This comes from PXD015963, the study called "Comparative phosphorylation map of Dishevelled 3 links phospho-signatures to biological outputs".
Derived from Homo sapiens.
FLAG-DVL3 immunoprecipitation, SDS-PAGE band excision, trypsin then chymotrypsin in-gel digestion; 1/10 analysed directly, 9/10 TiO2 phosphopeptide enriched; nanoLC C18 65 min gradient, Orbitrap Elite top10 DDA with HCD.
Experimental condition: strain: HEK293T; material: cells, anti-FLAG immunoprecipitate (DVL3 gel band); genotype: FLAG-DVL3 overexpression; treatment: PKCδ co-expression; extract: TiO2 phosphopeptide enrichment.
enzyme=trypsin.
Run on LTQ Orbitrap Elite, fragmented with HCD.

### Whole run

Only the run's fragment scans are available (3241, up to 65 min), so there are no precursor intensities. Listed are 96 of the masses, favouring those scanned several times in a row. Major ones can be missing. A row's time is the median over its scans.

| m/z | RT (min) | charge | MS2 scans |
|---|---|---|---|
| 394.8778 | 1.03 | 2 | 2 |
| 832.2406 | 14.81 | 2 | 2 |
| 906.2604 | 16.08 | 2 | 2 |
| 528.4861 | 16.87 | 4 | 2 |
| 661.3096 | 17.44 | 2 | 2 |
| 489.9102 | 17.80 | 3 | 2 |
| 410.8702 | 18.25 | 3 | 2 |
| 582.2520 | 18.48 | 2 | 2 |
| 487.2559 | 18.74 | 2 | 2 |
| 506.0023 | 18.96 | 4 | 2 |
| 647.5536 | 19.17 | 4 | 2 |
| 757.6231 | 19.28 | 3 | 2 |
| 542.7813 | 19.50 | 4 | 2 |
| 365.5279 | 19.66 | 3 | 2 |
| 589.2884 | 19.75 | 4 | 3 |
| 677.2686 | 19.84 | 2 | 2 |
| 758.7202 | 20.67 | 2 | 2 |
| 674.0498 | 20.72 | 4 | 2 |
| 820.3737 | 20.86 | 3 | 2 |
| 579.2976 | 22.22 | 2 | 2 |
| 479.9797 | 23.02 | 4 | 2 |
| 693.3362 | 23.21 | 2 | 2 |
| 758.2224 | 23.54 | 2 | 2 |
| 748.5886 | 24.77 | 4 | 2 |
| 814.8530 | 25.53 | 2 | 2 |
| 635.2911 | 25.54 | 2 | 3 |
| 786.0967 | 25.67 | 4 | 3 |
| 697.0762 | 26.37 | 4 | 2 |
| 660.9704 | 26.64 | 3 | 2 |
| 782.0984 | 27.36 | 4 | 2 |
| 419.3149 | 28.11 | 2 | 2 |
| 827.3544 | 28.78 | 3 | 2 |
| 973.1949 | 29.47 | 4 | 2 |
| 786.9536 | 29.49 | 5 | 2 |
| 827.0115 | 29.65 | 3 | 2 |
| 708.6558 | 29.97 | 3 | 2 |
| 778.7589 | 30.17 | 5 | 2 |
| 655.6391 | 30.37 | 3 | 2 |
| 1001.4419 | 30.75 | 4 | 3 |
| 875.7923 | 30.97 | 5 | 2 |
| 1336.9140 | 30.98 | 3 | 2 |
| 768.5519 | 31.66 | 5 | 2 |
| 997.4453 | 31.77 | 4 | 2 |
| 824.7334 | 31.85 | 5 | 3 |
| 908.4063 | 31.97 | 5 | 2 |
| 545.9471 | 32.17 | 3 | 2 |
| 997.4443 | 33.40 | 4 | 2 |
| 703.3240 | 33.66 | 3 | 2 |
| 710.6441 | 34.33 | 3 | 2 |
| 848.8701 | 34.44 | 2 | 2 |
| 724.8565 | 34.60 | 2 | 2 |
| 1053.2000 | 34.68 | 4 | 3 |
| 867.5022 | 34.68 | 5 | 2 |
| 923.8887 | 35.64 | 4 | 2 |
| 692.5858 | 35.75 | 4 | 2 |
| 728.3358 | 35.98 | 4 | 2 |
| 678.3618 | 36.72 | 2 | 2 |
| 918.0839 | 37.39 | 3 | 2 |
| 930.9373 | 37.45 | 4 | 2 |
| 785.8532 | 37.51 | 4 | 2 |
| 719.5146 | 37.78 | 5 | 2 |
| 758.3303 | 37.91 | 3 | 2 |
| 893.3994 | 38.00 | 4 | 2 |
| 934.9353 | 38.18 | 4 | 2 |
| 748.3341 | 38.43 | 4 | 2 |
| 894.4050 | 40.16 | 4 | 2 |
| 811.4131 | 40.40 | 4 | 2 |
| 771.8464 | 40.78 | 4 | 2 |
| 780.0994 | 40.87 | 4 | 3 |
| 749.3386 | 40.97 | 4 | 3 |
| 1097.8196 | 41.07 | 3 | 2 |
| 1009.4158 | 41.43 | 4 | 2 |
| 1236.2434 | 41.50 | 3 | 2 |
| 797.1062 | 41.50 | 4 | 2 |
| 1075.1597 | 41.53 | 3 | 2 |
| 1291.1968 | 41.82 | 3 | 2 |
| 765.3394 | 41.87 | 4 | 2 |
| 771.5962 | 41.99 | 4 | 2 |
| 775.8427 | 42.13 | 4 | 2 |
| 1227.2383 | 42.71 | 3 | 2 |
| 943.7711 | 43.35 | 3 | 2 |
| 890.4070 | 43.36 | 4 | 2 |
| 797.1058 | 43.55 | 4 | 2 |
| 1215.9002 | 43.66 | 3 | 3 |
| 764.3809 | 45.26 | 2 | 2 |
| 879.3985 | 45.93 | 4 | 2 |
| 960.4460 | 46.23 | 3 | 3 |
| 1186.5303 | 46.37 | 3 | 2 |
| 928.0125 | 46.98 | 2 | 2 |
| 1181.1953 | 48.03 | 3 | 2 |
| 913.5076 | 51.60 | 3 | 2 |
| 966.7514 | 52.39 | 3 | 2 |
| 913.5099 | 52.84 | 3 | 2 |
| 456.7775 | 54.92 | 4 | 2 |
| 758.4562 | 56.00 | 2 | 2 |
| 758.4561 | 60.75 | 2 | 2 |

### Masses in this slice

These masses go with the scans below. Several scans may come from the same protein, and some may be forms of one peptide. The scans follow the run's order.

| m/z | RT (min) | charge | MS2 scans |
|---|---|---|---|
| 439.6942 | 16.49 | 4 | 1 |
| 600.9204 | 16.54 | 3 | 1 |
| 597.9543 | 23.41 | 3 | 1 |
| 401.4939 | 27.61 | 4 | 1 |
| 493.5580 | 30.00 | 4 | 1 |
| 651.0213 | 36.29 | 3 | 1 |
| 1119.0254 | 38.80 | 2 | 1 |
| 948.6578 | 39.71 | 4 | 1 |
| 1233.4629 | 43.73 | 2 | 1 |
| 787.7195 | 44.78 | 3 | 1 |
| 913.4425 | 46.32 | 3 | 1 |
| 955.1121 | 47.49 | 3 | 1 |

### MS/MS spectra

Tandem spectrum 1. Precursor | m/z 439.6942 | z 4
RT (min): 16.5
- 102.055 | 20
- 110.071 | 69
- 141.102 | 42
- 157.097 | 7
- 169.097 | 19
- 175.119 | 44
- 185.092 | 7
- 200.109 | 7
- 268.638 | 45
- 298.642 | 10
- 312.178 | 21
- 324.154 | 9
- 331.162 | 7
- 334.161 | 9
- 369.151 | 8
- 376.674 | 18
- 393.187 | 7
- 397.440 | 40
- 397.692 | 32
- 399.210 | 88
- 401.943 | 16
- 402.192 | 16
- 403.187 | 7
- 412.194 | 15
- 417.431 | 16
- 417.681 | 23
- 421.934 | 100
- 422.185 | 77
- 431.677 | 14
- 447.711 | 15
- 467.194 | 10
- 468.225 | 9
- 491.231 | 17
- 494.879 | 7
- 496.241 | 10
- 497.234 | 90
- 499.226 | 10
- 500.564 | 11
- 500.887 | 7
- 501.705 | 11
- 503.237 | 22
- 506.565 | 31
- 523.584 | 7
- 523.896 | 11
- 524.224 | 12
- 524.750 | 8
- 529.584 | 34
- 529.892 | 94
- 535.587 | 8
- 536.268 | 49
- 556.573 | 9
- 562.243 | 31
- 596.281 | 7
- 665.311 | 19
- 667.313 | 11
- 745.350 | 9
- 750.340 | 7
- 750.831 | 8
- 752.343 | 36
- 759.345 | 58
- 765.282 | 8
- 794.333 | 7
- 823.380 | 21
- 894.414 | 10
ID: APSERS[+79.9663]GPAASEHSHR
Estimated confidence: 50%
Other possibilities: APS[+79.9663]ERSGPAASEHSHR - 45%
Too few site-determining ions to place the modification firmly.
Source protein: Segment polarity protein dishevelled homolog DVL-3 (DVL3, Q92997)
Matched peaks under the best match:
m/z 175.12: y1
m/z 312.18: y2
m/z 399.21: y3
m/z 200.11: y3++
m/z 536.27: y4
m/z 268.64: y4++
m/z 665.31: y5
m/z 752.34: y6
m/z 376.67: y6++
m/z 823.38: y7
m/z 412.19: y7++
m/z 894.41: y8
m/z 447.71: y8++
m/z 496.24: y9++
m/z 331.16: y9+++
m/z 524.75: y10++
m/z 500.89: y13+++
m/z 794.33: y14++
m/z 529.89: y14+++
m/z 562.24: y15+++
m/z 421.93: y15++++
m/z 169.10: b2
m/z 431.68: b8++
m/z 467.19: b9++
m/z 324.15: y5-H2O++
m/z 403.19: y7-H2O++
m/z 745.35: y14-H3PO4++
m/z 667.31: b7-H3PO4
m/z 334.16: b7-H3PO4++
m/z 141.10: a2
m/z 157.10: internal PS-CO
m/z 185.09: internal PS
m/z 102.06: imm(E)
m/z 110.07: imm(H)
m/z 422.19: y15++++ iso1

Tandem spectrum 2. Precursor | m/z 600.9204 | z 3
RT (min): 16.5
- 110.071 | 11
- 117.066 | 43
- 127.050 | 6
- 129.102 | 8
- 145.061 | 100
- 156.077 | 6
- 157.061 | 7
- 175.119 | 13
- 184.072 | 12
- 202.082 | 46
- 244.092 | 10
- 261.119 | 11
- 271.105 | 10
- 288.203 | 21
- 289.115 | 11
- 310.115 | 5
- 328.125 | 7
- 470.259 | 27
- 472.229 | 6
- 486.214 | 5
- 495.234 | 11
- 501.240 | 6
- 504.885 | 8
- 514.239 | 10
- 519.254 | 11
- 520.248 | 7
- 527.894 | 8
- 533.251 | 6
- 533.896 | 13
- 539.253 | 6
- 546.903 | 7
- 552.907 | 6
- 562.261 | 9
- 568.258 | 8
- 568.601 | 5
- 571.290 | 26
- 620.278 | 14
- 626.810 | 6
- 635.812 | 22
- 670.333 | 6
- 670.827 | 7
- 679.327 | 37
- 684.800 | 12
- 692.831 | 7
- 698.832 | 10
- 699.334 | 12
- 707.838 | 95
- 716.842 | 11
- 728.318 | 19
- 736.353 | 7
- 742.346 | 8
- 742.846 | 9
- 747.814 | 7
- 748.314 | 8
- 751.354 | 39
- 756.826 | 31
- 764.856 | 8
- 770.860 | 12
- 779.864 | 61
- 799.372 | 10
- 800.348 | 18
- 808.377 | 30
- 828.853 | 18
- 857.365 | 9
ID: SGGSGSESDHTTRSS[+79.9663]LR
Estimated confidence: 45%
Other possibilities: SGGSGSESDHTTRS[+79.9663]SLR - 20%; SGGSGSESDHTT[+79.9663]RSSLR - 15%; SGGSGSESDHT[+79.9663]TRSSLR - 15%
Too few site-determining ions to place the modification firmly.
Source protein: Segment polarity protein dishevelled homolog DVL-3 (DVL3, Q92997)
Matched peaks under the best match:
m/z 175.12: y1
m/z 288.20: y2
m/z 519.25: y8++
m/z 620.28: y10++
m/z 684.80: y11++
m/z 728.32: y12++
m/z 756.83: y13++
m/z 800.35: y14++
m/z 533.90: y14+++
m/z 828.85: y15++
m/z 552.91: y15+++
m/z 857.37: y16++
m/z 145.06: b2
m/z 202.08: b3
m/z 289.12: b4
m/z 470.26: y8-H3PO4++
m/z 571.29: y10-H3PO4++
m/z 635.81: y11-H3PO4++
m/z 679.33: y12-H3PO4++
m/z 707.84: y13-H3PO4++
m/z 747.81: y13-H2O++
m/z 748.31: y13-NH3++
m/z 751.35: y14-H3PO4++
m/z 779.86: y15-H3PO4++
m/z 808.38: y16-H3PO4++
m/z 127.05: b2-H2O
m/z 184.07: b3-H2O
m/z 271.11: b4-H2O
m/z 328.13: b5-H2O
m/z 117.07: a2
m/z 261.12: a4
m/z 568.26: prec-H3PO4+++
m/z 110.07: imm(H)

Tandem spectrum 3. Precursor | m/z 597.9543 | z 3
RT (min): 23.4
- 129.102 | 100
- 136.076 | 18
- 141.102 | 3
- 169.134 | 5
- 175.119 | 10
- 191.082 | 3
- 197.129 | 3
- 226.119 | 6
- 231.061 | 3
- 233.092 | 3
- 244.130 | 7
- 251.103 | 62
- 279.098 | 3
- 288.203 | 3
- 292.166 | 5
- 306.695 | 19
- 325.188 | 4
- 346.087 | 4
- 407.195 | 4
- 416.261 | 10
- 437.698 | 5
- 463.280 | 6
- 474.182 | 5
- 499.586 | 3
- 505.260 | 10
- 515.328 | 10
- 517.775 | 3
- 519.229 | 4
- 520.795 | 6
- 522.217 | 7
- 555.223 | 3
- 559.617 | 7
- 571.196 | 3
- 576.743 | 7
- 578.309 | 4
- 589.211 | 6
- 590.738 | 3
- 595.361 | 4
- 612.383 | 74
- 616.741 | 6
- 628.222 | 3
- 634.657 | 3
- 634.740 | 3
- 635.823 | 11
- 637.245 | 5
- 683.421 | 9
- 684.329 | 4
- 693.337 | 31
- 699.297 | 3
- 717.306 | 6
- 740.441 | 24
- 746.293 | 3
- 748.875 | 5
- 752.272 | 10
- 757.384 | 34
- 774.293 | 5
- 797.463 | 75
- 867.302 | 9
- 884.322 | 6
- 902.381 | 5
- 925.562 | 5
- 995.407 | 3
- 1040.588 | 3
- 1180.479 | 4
ID: no peptide assigned

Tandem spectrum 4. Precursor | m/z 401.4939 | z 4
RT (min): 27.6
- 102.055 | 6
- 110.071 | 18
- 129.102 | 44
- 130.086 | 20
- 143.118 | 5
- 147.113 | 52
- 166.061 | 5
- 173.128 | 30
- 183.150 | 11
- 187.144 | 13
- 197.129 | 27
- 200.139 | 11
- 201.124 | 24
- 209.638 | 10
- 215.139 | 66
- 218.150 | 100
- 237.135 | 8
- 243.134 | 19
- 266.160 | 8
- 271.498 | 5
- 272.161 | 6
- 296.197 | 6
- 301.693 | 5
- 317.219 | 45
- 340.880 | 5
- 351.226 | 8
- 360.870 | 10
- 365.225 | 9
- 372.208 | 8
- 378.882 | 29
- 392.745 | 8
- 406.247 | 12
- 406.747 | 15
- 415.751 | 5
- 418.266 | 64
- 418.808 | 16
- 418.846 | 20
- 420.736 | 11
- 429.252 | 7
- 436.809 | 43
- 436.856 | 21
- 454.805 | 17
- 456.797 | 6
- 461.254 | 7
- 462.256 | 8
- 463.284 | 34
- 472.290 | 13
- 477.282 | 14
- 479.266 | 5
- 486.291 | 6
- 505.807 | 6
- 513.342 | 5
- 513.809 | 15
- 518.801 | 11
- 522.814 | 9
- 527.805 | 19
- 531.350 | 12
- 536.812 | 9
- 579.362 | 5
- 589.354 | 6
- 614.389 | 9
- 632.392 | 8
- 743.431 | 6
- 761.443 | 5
ID: EIVHKPGPITLTVAK
Estimated confidence: 99%
Source protein: Segment polarity protein dishevelled homolog DVL-3 (DVL3, Q92997)
Matched peaks:
m/z 147.11: y1
m/z 218.15: y2
m/z 317.22: y3
m/z 418.27: y4
m/z 209.64: y4++
m/z 531.35: y5
m/z 632.39: y6
m/z 243.13: b2
m/z 479.27: b4
m/z 486.29: b9++
m/z 536.81: b10++
m/z 129.10: y1-H2O
m/z 130.09: y1-NH3
m/z 200.14: y2-H2O
m/z 201.12: y2-NH3
m/z 513.34: y5-H2O
m/z 614.39: y6-H2O
m/z 461.25: b4-H2O
m/z 420.74: b8-H2O++
m/z 477.28: b9-H2O++
m/z 527.81: b10-H2O++
m/z 102.06: a1
m/z 215.14: a2
m/z 237.14: internal VH
m/z 266.16: internal HK
m/z 272.16: internal TVA
m/z 110.07: imm(H)

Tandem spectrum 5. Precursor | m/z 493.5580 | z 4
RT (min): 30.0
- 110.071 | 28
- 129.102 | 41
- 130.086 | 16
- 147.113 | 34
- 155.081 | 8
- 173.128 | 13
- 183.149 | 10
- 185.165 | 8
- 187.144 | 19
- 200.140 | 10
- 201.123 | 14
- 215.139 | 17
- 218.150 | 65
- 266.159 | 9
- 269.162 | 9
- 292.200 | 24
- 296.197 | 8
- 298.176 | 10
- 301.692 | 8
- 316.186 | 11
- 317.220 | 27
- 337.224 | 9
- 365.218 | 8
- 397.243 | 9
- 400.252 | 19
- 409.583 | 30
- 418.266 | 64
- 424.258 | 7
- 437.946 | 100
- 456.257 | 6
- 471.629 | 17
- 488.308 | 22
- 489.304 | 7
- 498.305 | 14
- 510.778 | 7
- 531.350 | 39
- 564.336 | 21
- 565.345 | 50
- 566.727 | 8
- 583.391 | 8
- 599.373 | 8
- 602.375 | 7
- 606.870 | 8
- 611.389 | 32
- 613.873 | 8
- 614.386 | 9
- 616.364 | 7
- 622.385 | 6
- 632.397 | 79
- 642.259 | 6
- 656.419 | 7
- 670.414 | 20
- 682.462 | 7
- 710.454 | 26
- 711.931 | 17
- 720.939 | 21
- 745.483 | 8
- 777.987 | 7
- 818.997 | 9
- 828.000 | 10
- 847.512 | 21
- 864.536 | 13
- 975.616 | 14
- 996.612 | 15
Compared with scan 4, this peptide measures about 368.26 Da heavier. Shared peaks include scan 4's y1, y2, y3, y4, y5 and y6. Shifted by that mass, divided by the ion's charge: scan 4's b2 to 611.39 (b5 here), b4 to 847.51 (b7 here), b9++ to 670.41 (b12++ here), b10++ to 720.94 (b13++ here).
ID: VLREIVHKPGPITLTVAK
Estimated confidence: 99%
Source protein: Segment polarity protein dishevelled homolog DVL-3 (DVL3, Q92997)
Matched peaks:
m/z 147.11: y1
m/z 218.15: y2
m/z 317.22: y3
m/z 418.27: y4
m/z 531.35: y5
m/z 632.40: y6
m/z 745.48: y7
m/z 996.61: y10
m/z 498.31: b4
m/z 611.39: b5
m/z 710.45: b6
m/z 847.51: b7
m/z 424.26: b7++
m/z 975.62: b8
m/z 488.31: b8++
m/z 565.35: b10++
m/z 613.87: b11++
m/z 409.58: b11+++
m/z 670.41: b12++
m/z 720.94: b13++
m/z 828.00: b15++
m/z 129.10: y1-H2O
m/z 130.09: y1-NH3
m/z 200.14: y2-H2O
m/z 201.12: y2-NH3
m/z 400.25: y4-H2O
m/z 614.39: y6-H2O
m/z 622.39: y12-H2O++
m/z 711.93: b13-H2O++
m/z 819.00: b15-H2O++
m/z 185.17: a2
m/z 583.39: a5
m/z 682.46: a6
m/z 489.30: prec-NH3++++
m/z 155.08: internal PG
m/z 187.14: internal IT-CO
m/z 215.14: internal IT
m/z 266.16: internal HK
m/z 298.18: internal TLT-H2O
m/z 316.19: internal TLT
m/z 365.22: internal PGPI
m/z 110.07: imm(H)

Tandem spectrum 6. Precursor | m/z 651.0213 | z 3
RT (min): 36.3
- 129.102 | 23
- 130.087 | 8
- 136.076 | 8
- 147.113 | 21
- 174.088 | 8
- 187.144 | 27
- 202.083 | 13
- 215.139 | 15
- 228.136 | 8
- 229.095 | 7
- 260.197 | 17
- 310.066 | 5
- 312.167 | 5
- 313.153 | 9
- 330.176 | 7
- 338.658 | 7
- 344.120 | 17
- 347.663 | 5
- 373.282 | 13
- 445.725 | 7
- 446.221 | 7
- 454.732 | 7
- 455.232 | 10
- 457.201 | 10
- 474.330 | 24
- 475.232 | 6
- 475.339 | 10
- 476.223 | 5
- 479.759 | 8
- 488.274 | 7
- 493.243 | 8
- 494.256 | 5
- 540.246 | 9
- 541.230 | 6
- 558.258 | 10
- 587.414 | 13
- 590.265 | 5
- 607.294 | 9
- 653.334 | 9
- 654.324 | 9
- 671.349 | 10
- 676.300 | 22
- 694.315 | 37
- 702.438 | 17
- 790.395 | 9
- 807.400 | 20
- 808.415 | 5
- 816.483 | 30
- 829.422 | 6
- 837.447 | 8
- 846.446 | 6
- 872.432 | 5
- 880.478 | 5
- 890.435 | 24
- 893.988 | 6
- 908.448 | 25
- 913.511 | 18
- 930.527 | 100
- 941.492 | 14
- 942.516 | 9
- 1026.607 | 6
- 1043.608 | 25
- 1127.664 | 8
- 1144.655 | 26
ID: NSKYNSLTINNDITLLK
Estimated confidence: 99%
Source protein: Chymotrypsinogen A (P00766, Bos taurus), a common contaminant
Matched peaks:
m/z 147.11: y1
m/z 260.20: y2
m/z 373.28: y3
m/z 187.14: y3++
m/z 474.33: y4
m/z 587.41: y5
m/z 702.44: y6
m/z 816.48: y7
m/z 930.53: y8
m/z 1043.61: y9
m/z 1144.66: y10
m/z 202.08: b2
m/z 330.18: b3
m/z 493.24: b4
m/z 694.32: b6
m/z 347.66: b6++
m/z 807.40: b7
m/z 908.45: b8
m/z 454.73: b8++
m/z 846.45: b15++
m/z 129.10: y1-H2O
m/z 130.09: y1-NH3
m/z 913.51: y8-NH3
m/z 312.17: b3-H2O
m/z 313.15: b3-NH3
m/z 475.23: b4-H2O
m/z 590.27: b5-NH3
m/z 676.30: b6-H2O
m/z 338.66: b6-H2O++
m/z 890.44: b8-H2O
m/z 445.73: b8-H2O++
m/z 446.22: b8-NH3++
m/z 174.09: a2
m/z 215.14: internal LT
m/z 228.14: internal IN
m/z 229.10: internal NN
m/z 344.12: internal NND
m/z 136.08: imm(Y)

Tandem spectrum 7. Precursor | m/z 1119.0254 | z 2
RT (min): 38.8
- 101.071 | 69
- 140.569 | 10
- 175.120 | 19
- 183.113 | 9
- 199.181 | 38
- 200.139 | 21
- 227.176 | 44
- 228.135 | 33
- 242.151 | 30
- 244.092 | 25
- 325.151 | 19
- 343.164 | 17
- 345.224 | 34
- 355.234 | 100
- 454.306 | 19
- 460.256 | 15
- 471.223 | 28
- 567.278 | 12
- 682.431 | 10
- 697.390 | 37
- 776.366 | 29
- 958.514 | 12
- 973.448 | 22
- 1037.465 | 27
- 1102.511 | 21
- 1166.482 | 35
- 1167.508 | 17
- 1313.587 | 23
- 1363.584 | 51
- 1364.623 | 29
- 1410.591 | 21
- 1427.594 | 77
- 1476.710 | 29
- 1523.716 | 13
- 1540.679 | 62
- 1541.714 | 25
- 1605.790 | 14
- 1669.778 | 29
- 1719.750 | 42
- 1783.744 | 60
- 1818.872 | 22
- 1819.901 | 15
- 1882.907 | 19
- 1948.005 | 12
ID: LLQVNEINFENM[+15.9949]SNDDAVR
Estimated confidence: 99%
Source protein: Segment polarity protein dishevelled homolog DVL-3 (DVL3, Q92997)
Matched peaks:
m/z 175.12: y1
m/z 345.22: y3
m/z 460.26: y4
m/z 776.37: y7
m/z 1166.48: y10
m/z 1427.59: y12
m/z 1540.68: y13
m/z 1783.74: y15
m/z 227.18: b2
m/z 355.23: b3
m/z 454.31: b4
m/z 697.39: b6
m/z 1410.59: y12-NH3
m/z 199.18: a2
m/z 200.14: internal QV-CO
m/z 228.14: internal QV
m/z 242.15: internal LQ
m/z 244.09: internal NE
m/z 325.15: internal VNE-H2O
m/z 343.16: internal VNE
m/z 471.22: internal QVNE
m/z 101.07: imm(Q)

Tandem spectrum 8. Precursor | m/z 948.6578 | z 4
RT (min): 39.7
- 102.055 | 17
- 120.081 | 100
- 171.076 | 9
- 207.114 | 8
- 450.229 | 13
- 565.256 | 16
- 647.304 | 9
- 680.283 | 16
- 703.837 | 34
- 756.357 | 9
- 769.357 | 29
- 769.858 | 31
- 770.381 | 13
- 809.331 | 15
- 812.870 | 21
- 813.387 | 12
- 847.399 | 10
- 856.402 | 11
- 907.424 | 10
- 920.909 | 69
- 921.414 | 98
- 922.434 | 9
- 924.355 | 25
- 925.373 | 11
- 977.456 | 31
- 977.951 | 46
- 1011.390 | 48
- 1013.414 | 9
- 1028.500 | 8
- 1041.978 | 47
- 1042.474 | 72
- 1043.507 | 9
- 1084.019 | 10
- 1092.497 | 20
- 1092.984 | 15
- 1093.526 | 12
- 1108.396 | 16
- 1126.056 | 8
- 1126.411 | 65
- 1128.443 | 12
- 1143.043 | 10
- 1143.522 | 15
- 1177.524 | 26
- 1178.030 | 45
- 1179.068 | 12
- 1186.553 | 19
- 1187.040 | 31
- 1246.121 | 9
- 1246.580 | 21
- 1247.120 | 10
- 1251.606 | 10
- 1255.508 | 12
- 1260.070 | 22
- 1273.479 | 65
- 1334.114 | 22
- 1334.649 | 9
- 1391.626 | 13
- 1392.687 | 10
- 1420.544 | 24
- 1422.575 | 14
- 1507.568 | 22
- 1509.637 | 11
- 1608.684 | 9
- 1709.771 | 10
ID: RREPGGYDSSSTLMSSELETTSFFDSDEDDSTSR
Estimated confidence: 99%
Source protein: Segment polarity protein dishevelled homolog DVL-3 (DVL3, Q92997)
Matched peaks:
m/z 450.23: y4
m/z 565.26: y5
m/z 680.28: y6
m/z 809.33: y7
m/z 924.36: y8
m/z 1011.39: y9
m/z 1126.41: y10
m/z 1273.48: y11
m/z 1420.54: y12
m/z 1507.57: y13
m/z 647.30: b12++
m/z 703.84: b13++
m/z 769.36: b14++
m/z 812.87: b15++
m/z 856.40: b16++
m/z 920.91: b17++
m/z 977.46: b18++
m/z 1041.98: b19++
m/z 1092.50: b20++
m/z 1143.04: b21++
m/z 1186.55: b22++
m/z 1260.07: b23++
m/z 1108.40: y10-H2O
m/z 1422.58: y26-NH3++
m/z 847.40: b16-H2O++
m/z 1177.52: b22-H2O++
m/z 1178.03: b22-NH3++
m/z 102.06: imm(E)
m/z 120.08: imm(F)
m/z 769.86: b14++ iso1
m/z 921.41: b17++ iso1
m/z 977.95: b18++ iso1
m/z 1042.47: b19++ iso1

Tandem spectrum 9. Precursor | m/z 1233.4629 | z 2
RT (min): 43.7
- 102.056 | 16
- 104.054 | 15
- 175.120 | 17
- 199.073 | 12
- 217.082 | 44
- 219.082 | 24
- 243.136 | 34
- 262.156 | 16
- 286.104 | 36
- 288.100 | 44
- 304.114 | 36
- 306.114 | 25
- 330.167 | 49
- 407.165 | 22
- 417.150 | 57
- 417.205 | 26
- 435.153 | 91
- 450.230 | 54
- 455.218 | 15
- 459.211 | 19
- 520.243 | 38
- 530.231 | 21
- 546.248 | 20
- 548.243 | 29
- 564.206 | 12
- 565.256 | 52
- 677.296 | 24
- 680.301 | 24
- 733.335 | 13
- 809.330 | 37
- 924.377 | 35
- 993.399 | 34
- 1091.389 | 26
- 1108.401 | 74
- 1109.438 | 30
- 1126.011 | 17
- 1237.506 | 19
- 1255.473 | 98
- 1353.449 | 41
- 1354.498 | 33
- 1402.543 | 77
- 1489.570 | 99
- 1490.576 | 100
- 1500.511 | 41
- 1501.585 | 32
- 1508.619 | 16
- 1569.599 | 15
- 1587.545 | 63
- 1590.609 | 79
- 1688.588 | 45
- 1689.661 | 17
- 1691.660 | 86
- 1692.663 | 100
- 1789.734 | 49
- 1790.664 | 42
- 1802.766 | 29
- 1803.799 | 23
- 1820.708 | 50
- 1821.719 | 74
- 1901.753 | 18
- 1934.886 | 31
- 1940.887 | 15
Against scan 8, this peptide measures about 1325.69 Da lighter. Recurring here: that scan's y4, y5 and y7.
ID: MSSELETTSFFDS[+79.9663]DEDDSTSR
Estimated confidence: 99%
Source protein: Segment polarity protein dishevelled homolog DVL-3 (DVL3, Q92997)
Matched peaks:
m/z 175.12: y1
m/z 262.16: y2
m/z 450.23: y4
m/z 565.26: y5
m/z 809.33: y7
m/z 1353.45: y11
m/z 1500.51: y12
m/z 1587.55: y13
m/z 1688.59: y14
m/z 219.08: b2
m/z 306.11: b3
m/z 435.15: b4
m/z 548.24: b5
m/z 1108.40: y10-H3PO4
m/z 1255.47: y11-H3PO4
m/z 1402.54: y12-H3PO4
m/z 1489.57: y13-H3PO4
m/z 1590.61: y14-H3PO4
m/z 1691.66: y15-H3PO4
m/z 1820.71: y16-H3PO4
m/z 288.10: b3-H2O
m/z 417.15: b4-H2O
m/z 530.23: b5-H2O
m/z 520.24: a5
m/z 199.07: internal SE-H2O
m/z 217.08: internal SE
m/z 243.14: internal EL
m/z 286.10: internal SSE-H2O
m/z 304.11: internal SSE
m/z 330.17: internal SEL
m/z 459.21: internal SELE
m/z 102.06: imm(E)
m/z 104.05: imm(M)
m/z 1490.58: y13-H3PO4 iso1
m/z 1692.66: y15-H3PO4 iso1
m/z 1821.72: y16-H3PO4 iso1

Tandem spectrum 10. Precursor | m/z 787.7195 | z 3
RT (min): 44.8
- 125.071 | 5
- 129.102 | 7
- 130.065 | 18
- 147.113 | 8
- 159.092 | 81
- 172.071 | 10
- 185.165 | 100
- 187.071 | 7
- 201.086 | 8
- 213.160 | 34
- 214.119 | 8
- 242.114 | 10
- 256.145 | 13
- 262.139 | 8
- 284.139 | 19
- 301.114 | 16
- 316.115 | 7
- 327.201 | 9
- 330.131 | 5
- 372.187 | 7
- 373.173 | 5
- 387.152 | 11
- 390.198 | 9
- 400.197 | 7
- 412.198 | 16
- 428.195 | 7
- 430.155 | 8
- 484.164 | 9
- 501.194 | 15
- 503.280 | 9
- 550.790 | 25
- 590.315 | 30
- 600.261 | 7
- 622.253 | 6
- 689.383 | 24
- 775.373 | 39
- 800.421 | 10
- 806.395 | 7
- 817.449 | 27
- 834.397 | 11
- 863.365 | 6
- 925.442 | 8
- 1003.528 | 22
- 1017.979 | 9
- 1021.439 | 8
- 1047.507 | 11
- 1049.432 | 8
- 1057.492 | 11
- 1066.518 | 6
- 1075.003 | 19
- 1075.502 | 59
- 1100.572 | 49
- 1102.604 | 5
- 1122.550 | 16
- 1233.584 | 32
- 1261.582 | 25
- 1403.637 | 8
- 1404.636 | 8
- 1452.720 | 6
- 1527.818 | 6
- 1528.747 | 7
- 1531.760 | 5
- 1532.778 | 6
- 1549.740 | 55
ID: IVNGEEAVPGSWPWQVSLQDK + a sodium ion in place of a proton (+21.982 Da) (site open)
Estimated confidence: 90%
Source protein: Chymotrypsinogen A (P00766, Bos taurus), a common contaminant
Matched peaks:
m/z 147.11: y1
m/z 262.14: y2
m/z 390.20: y3
m/z 503.28: y4
m/z 590.32: y5
m/z 689.38: y6
m/z 817.45: y7
m/z 1003.53: y8
m/z 1100.57: y9
m/z 550.79: y9++
m/z 1017.98: y18++
m/z 1075.00: y19++
m/z 213.16: b2
m/z 327.20: b3
m/z 834.40: b8
m/z 1075.50: b11
m/z 1261.58: b12
m/z 129.10: y1-H2O
m/z 372.19: y3-H2O
m/z 373.17: y3-NH3
m/z 800.42: y7-NH3
m/z 1057.49: b11-H2O
m/z 185.17: a2
m/z 1047.51: a11
m/z 1233.58: a12
m/z 172.07: internal NG
m/z 201.09: internal EA
m/z 214.12: internal VN
m/z 242.11: internal PGS
m/z 256.15: internal WP-CO
m/z 284.14: internal WP
m/z 412.20: internal PWQ
m/z 428.20: internal PGSW
m/z 159.09: imm(W)

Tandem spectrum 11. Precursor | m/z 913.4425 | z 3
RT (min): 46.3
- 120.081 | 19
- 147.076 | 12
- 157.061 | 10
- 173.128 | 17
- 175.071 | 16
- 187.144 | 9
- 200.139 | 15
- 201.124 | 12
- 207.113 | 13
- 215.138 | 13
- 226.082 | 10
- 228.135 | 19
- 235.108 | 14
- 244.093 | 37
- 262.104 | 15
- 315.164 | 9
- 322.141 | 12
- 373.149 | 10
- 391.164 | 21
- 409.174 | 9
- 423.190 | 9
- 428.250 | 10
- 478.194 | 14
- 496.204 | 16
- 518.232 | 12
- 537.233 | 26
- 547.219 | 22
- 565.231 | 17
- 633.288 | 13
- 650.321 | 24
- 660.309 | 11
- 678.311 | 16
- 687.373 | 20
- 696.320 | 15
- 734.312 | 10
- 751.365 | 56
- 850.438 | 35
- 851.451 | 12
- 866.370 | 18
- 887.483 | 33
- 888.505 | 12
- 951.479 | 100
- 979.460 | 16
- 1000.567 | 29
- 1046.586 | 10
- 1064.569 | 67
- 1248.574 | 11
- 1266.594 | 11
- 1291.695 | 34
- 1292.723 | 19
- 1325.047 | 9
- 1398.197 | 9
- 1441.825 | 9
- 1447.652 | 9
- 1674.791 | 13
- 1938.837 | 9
ID: SSSFSSITDSTM[+15.9949]SLNIITVTLNM[+15.9949]EK
Estimated confidence: 99%
Source protein: Segment polarity protein dishevelled homolog DVL-3 (DVL3, Q92997)
Matched peaks:
m/z 423.19: y3
m/z 537.23: y4
m/z 650.32: y5
m/z 751.37: y6
m/z 850.44: y7
m/z 951.48: y8
m/z 1064.57: y9
m/z 1291.70: y11
m/z 175.07: b2
m/z 262.10: b3
m/z 409.17: b4
m/z 496.20: b5
m/z 696.32: b7
m/z 633.29: y5-NH3
m/z 887.48: y8-CH4SO
m/z 1000.57: y9-CH4SO
m/z 157.06: b2-H2O
m/z 244.09: b3-H2O
m/z 391.16: b4-H2O
m/z 478.19: b5-H2O
m/z 565.23: b6-H2O
m/z 678.31: b7-H2O
m/z 147.08: a2
m/z 173.13: internal SI-CO
m/z 187.14: internal IT-CO
m/z 200.14: internal LN-CO
m/z 201.12: internal SI
m/z 207.11: internal SF-CO
m/z 215.14: internal IT
m/z 228.14: internal LN
m/z 235.11: internal SF
m/z 315.16: internal SLN
m/z 322.14: internal SSF
m/z 428.25: internal SLNI
m/z 120.08: imm(F)

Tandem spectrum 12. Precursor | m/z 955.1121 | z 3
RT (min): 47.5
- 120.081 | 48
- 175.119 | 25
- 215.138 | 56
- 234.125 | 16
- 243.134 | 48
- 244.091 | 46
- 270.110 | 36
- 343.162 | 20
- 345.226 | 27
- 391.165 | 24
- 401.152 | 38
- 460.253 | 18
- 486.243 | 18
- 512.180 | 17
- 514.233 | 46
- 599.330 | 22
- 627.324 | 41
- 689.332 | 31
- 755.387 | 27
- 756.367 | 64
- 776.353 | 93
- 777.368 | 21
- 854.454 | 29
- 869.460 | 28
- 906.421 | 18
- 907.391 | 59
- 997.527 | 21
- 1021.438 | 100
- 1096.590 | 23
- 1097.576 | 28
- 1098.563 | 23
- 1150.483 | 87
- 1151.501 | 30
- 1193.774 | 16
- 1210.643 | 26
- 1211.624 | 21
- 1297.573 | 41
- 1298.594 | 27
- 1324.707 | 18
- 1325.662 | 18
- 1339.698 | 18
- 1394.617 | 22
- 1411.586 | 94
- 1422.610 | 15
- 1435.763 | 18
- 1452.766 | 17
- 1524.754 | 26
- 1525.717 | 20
Compared with scan 7, this peptide measures about 626.28 Da heavier. The peaks in common include scan 7's y1, y3, y4 and y7.
ID: IEPGDMLLQVNEINFENMSNDDAVR
Estimated confidence: 99%
Source protein: Segment polarity protein dishevelled homolog DVL-3 (DVL3, Q92997)
Matched peaks:
m/z 175.12: y1
m/z 345.23: y3
m/z 460.25: y4
m/z 689.33: y6
m/z 776.35: y7
m/z 907.39: y8
m/z 1021.44: y9
m/z 1150.48: y10
m/z 1297.57: y11
m/z 1411.59: y12
m/z 243.13: b2
m/z 756.37: b7
m/z 869.46: b8
m/z 1096.59: b10
m/z 1452.77: b13
m/z 215.14: a2
m/z 244.09: internal NE
m/z 270.11: internal PGD
m/z 343.16: internal VNE
m/z 391.17: internal NFE
m/z 401.15: internal PGDM
m/z 514.23: internal PGDML
m/z 627.32: internal PGDMLL
m/z 120.08: imm(F)

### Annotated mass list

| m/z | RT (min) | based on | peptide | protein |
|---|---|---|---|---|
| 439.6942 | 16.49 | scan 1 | APSERS[+79.9663]GPAASEHSHR (site uncertain) | DVL3 |
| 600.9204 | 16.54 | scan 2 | SGGSGSESDHTTRSS[+79.9663]LR (site uncertain) | DVL3 |
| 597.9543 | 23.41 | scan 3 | unassigned | - |
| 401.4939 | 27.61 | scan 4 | EIVHKPGPITLTVAK | DVL3 |
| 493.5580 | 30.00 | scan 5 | VLREIVHKPGPITLTVAK | DVL3 |
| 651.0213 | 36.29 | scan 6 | NSKYNSLTINNDITLLK | Chymotrypsinogen A (P00766) of Bos taurus, a contaminant |
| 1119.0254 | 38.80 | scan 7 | LLQVNEINFENM[+15.9949]SNDDAVR | DVL3 |
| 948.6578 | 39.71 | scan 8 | RREPGGYDSSSTLMSSELETTSFFDSDEDDSTSR | DVL3 |
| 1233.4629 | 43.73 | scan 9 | MSSELETTSFFDS[+79.9663]DEDDSTSR | DVL3 |
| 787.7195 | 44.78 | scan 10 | IVNGEEAVPGSWPWQVSLQDK, carrying a sodium ion in place of a proton (+21.982 Da) at an undetermined site | Chymotrypsinogen A (P00766) of Bos taurus, a contaminant |
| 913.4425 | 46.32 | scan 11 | SSSFSSITDSTM[+15.9949]SLNIITVTLNM[+15.9949]EK | DVL3 |
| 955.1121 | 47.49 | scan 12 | IEPGDMLLQVNEINFENMSNDDAVR | DVL3 |

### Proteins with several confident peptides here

- Scans 1, 2, 4, 5, 7, 8, 9, 11 and 12: 9 peptides of Segment polarity protein dishevelled homolog DVL-3 (DVL3, Q92997). These scans cover residues 167-200, 232-256, 293-335, 598-614 and 620-635 of its 716 residues.
- Scans 6 and 10: 2 peptides of Chymotrypsinogen A (P00766, Bos taurus), a common contaminant. These scans cover residues 16-36 and 91-107 of its 245 residues.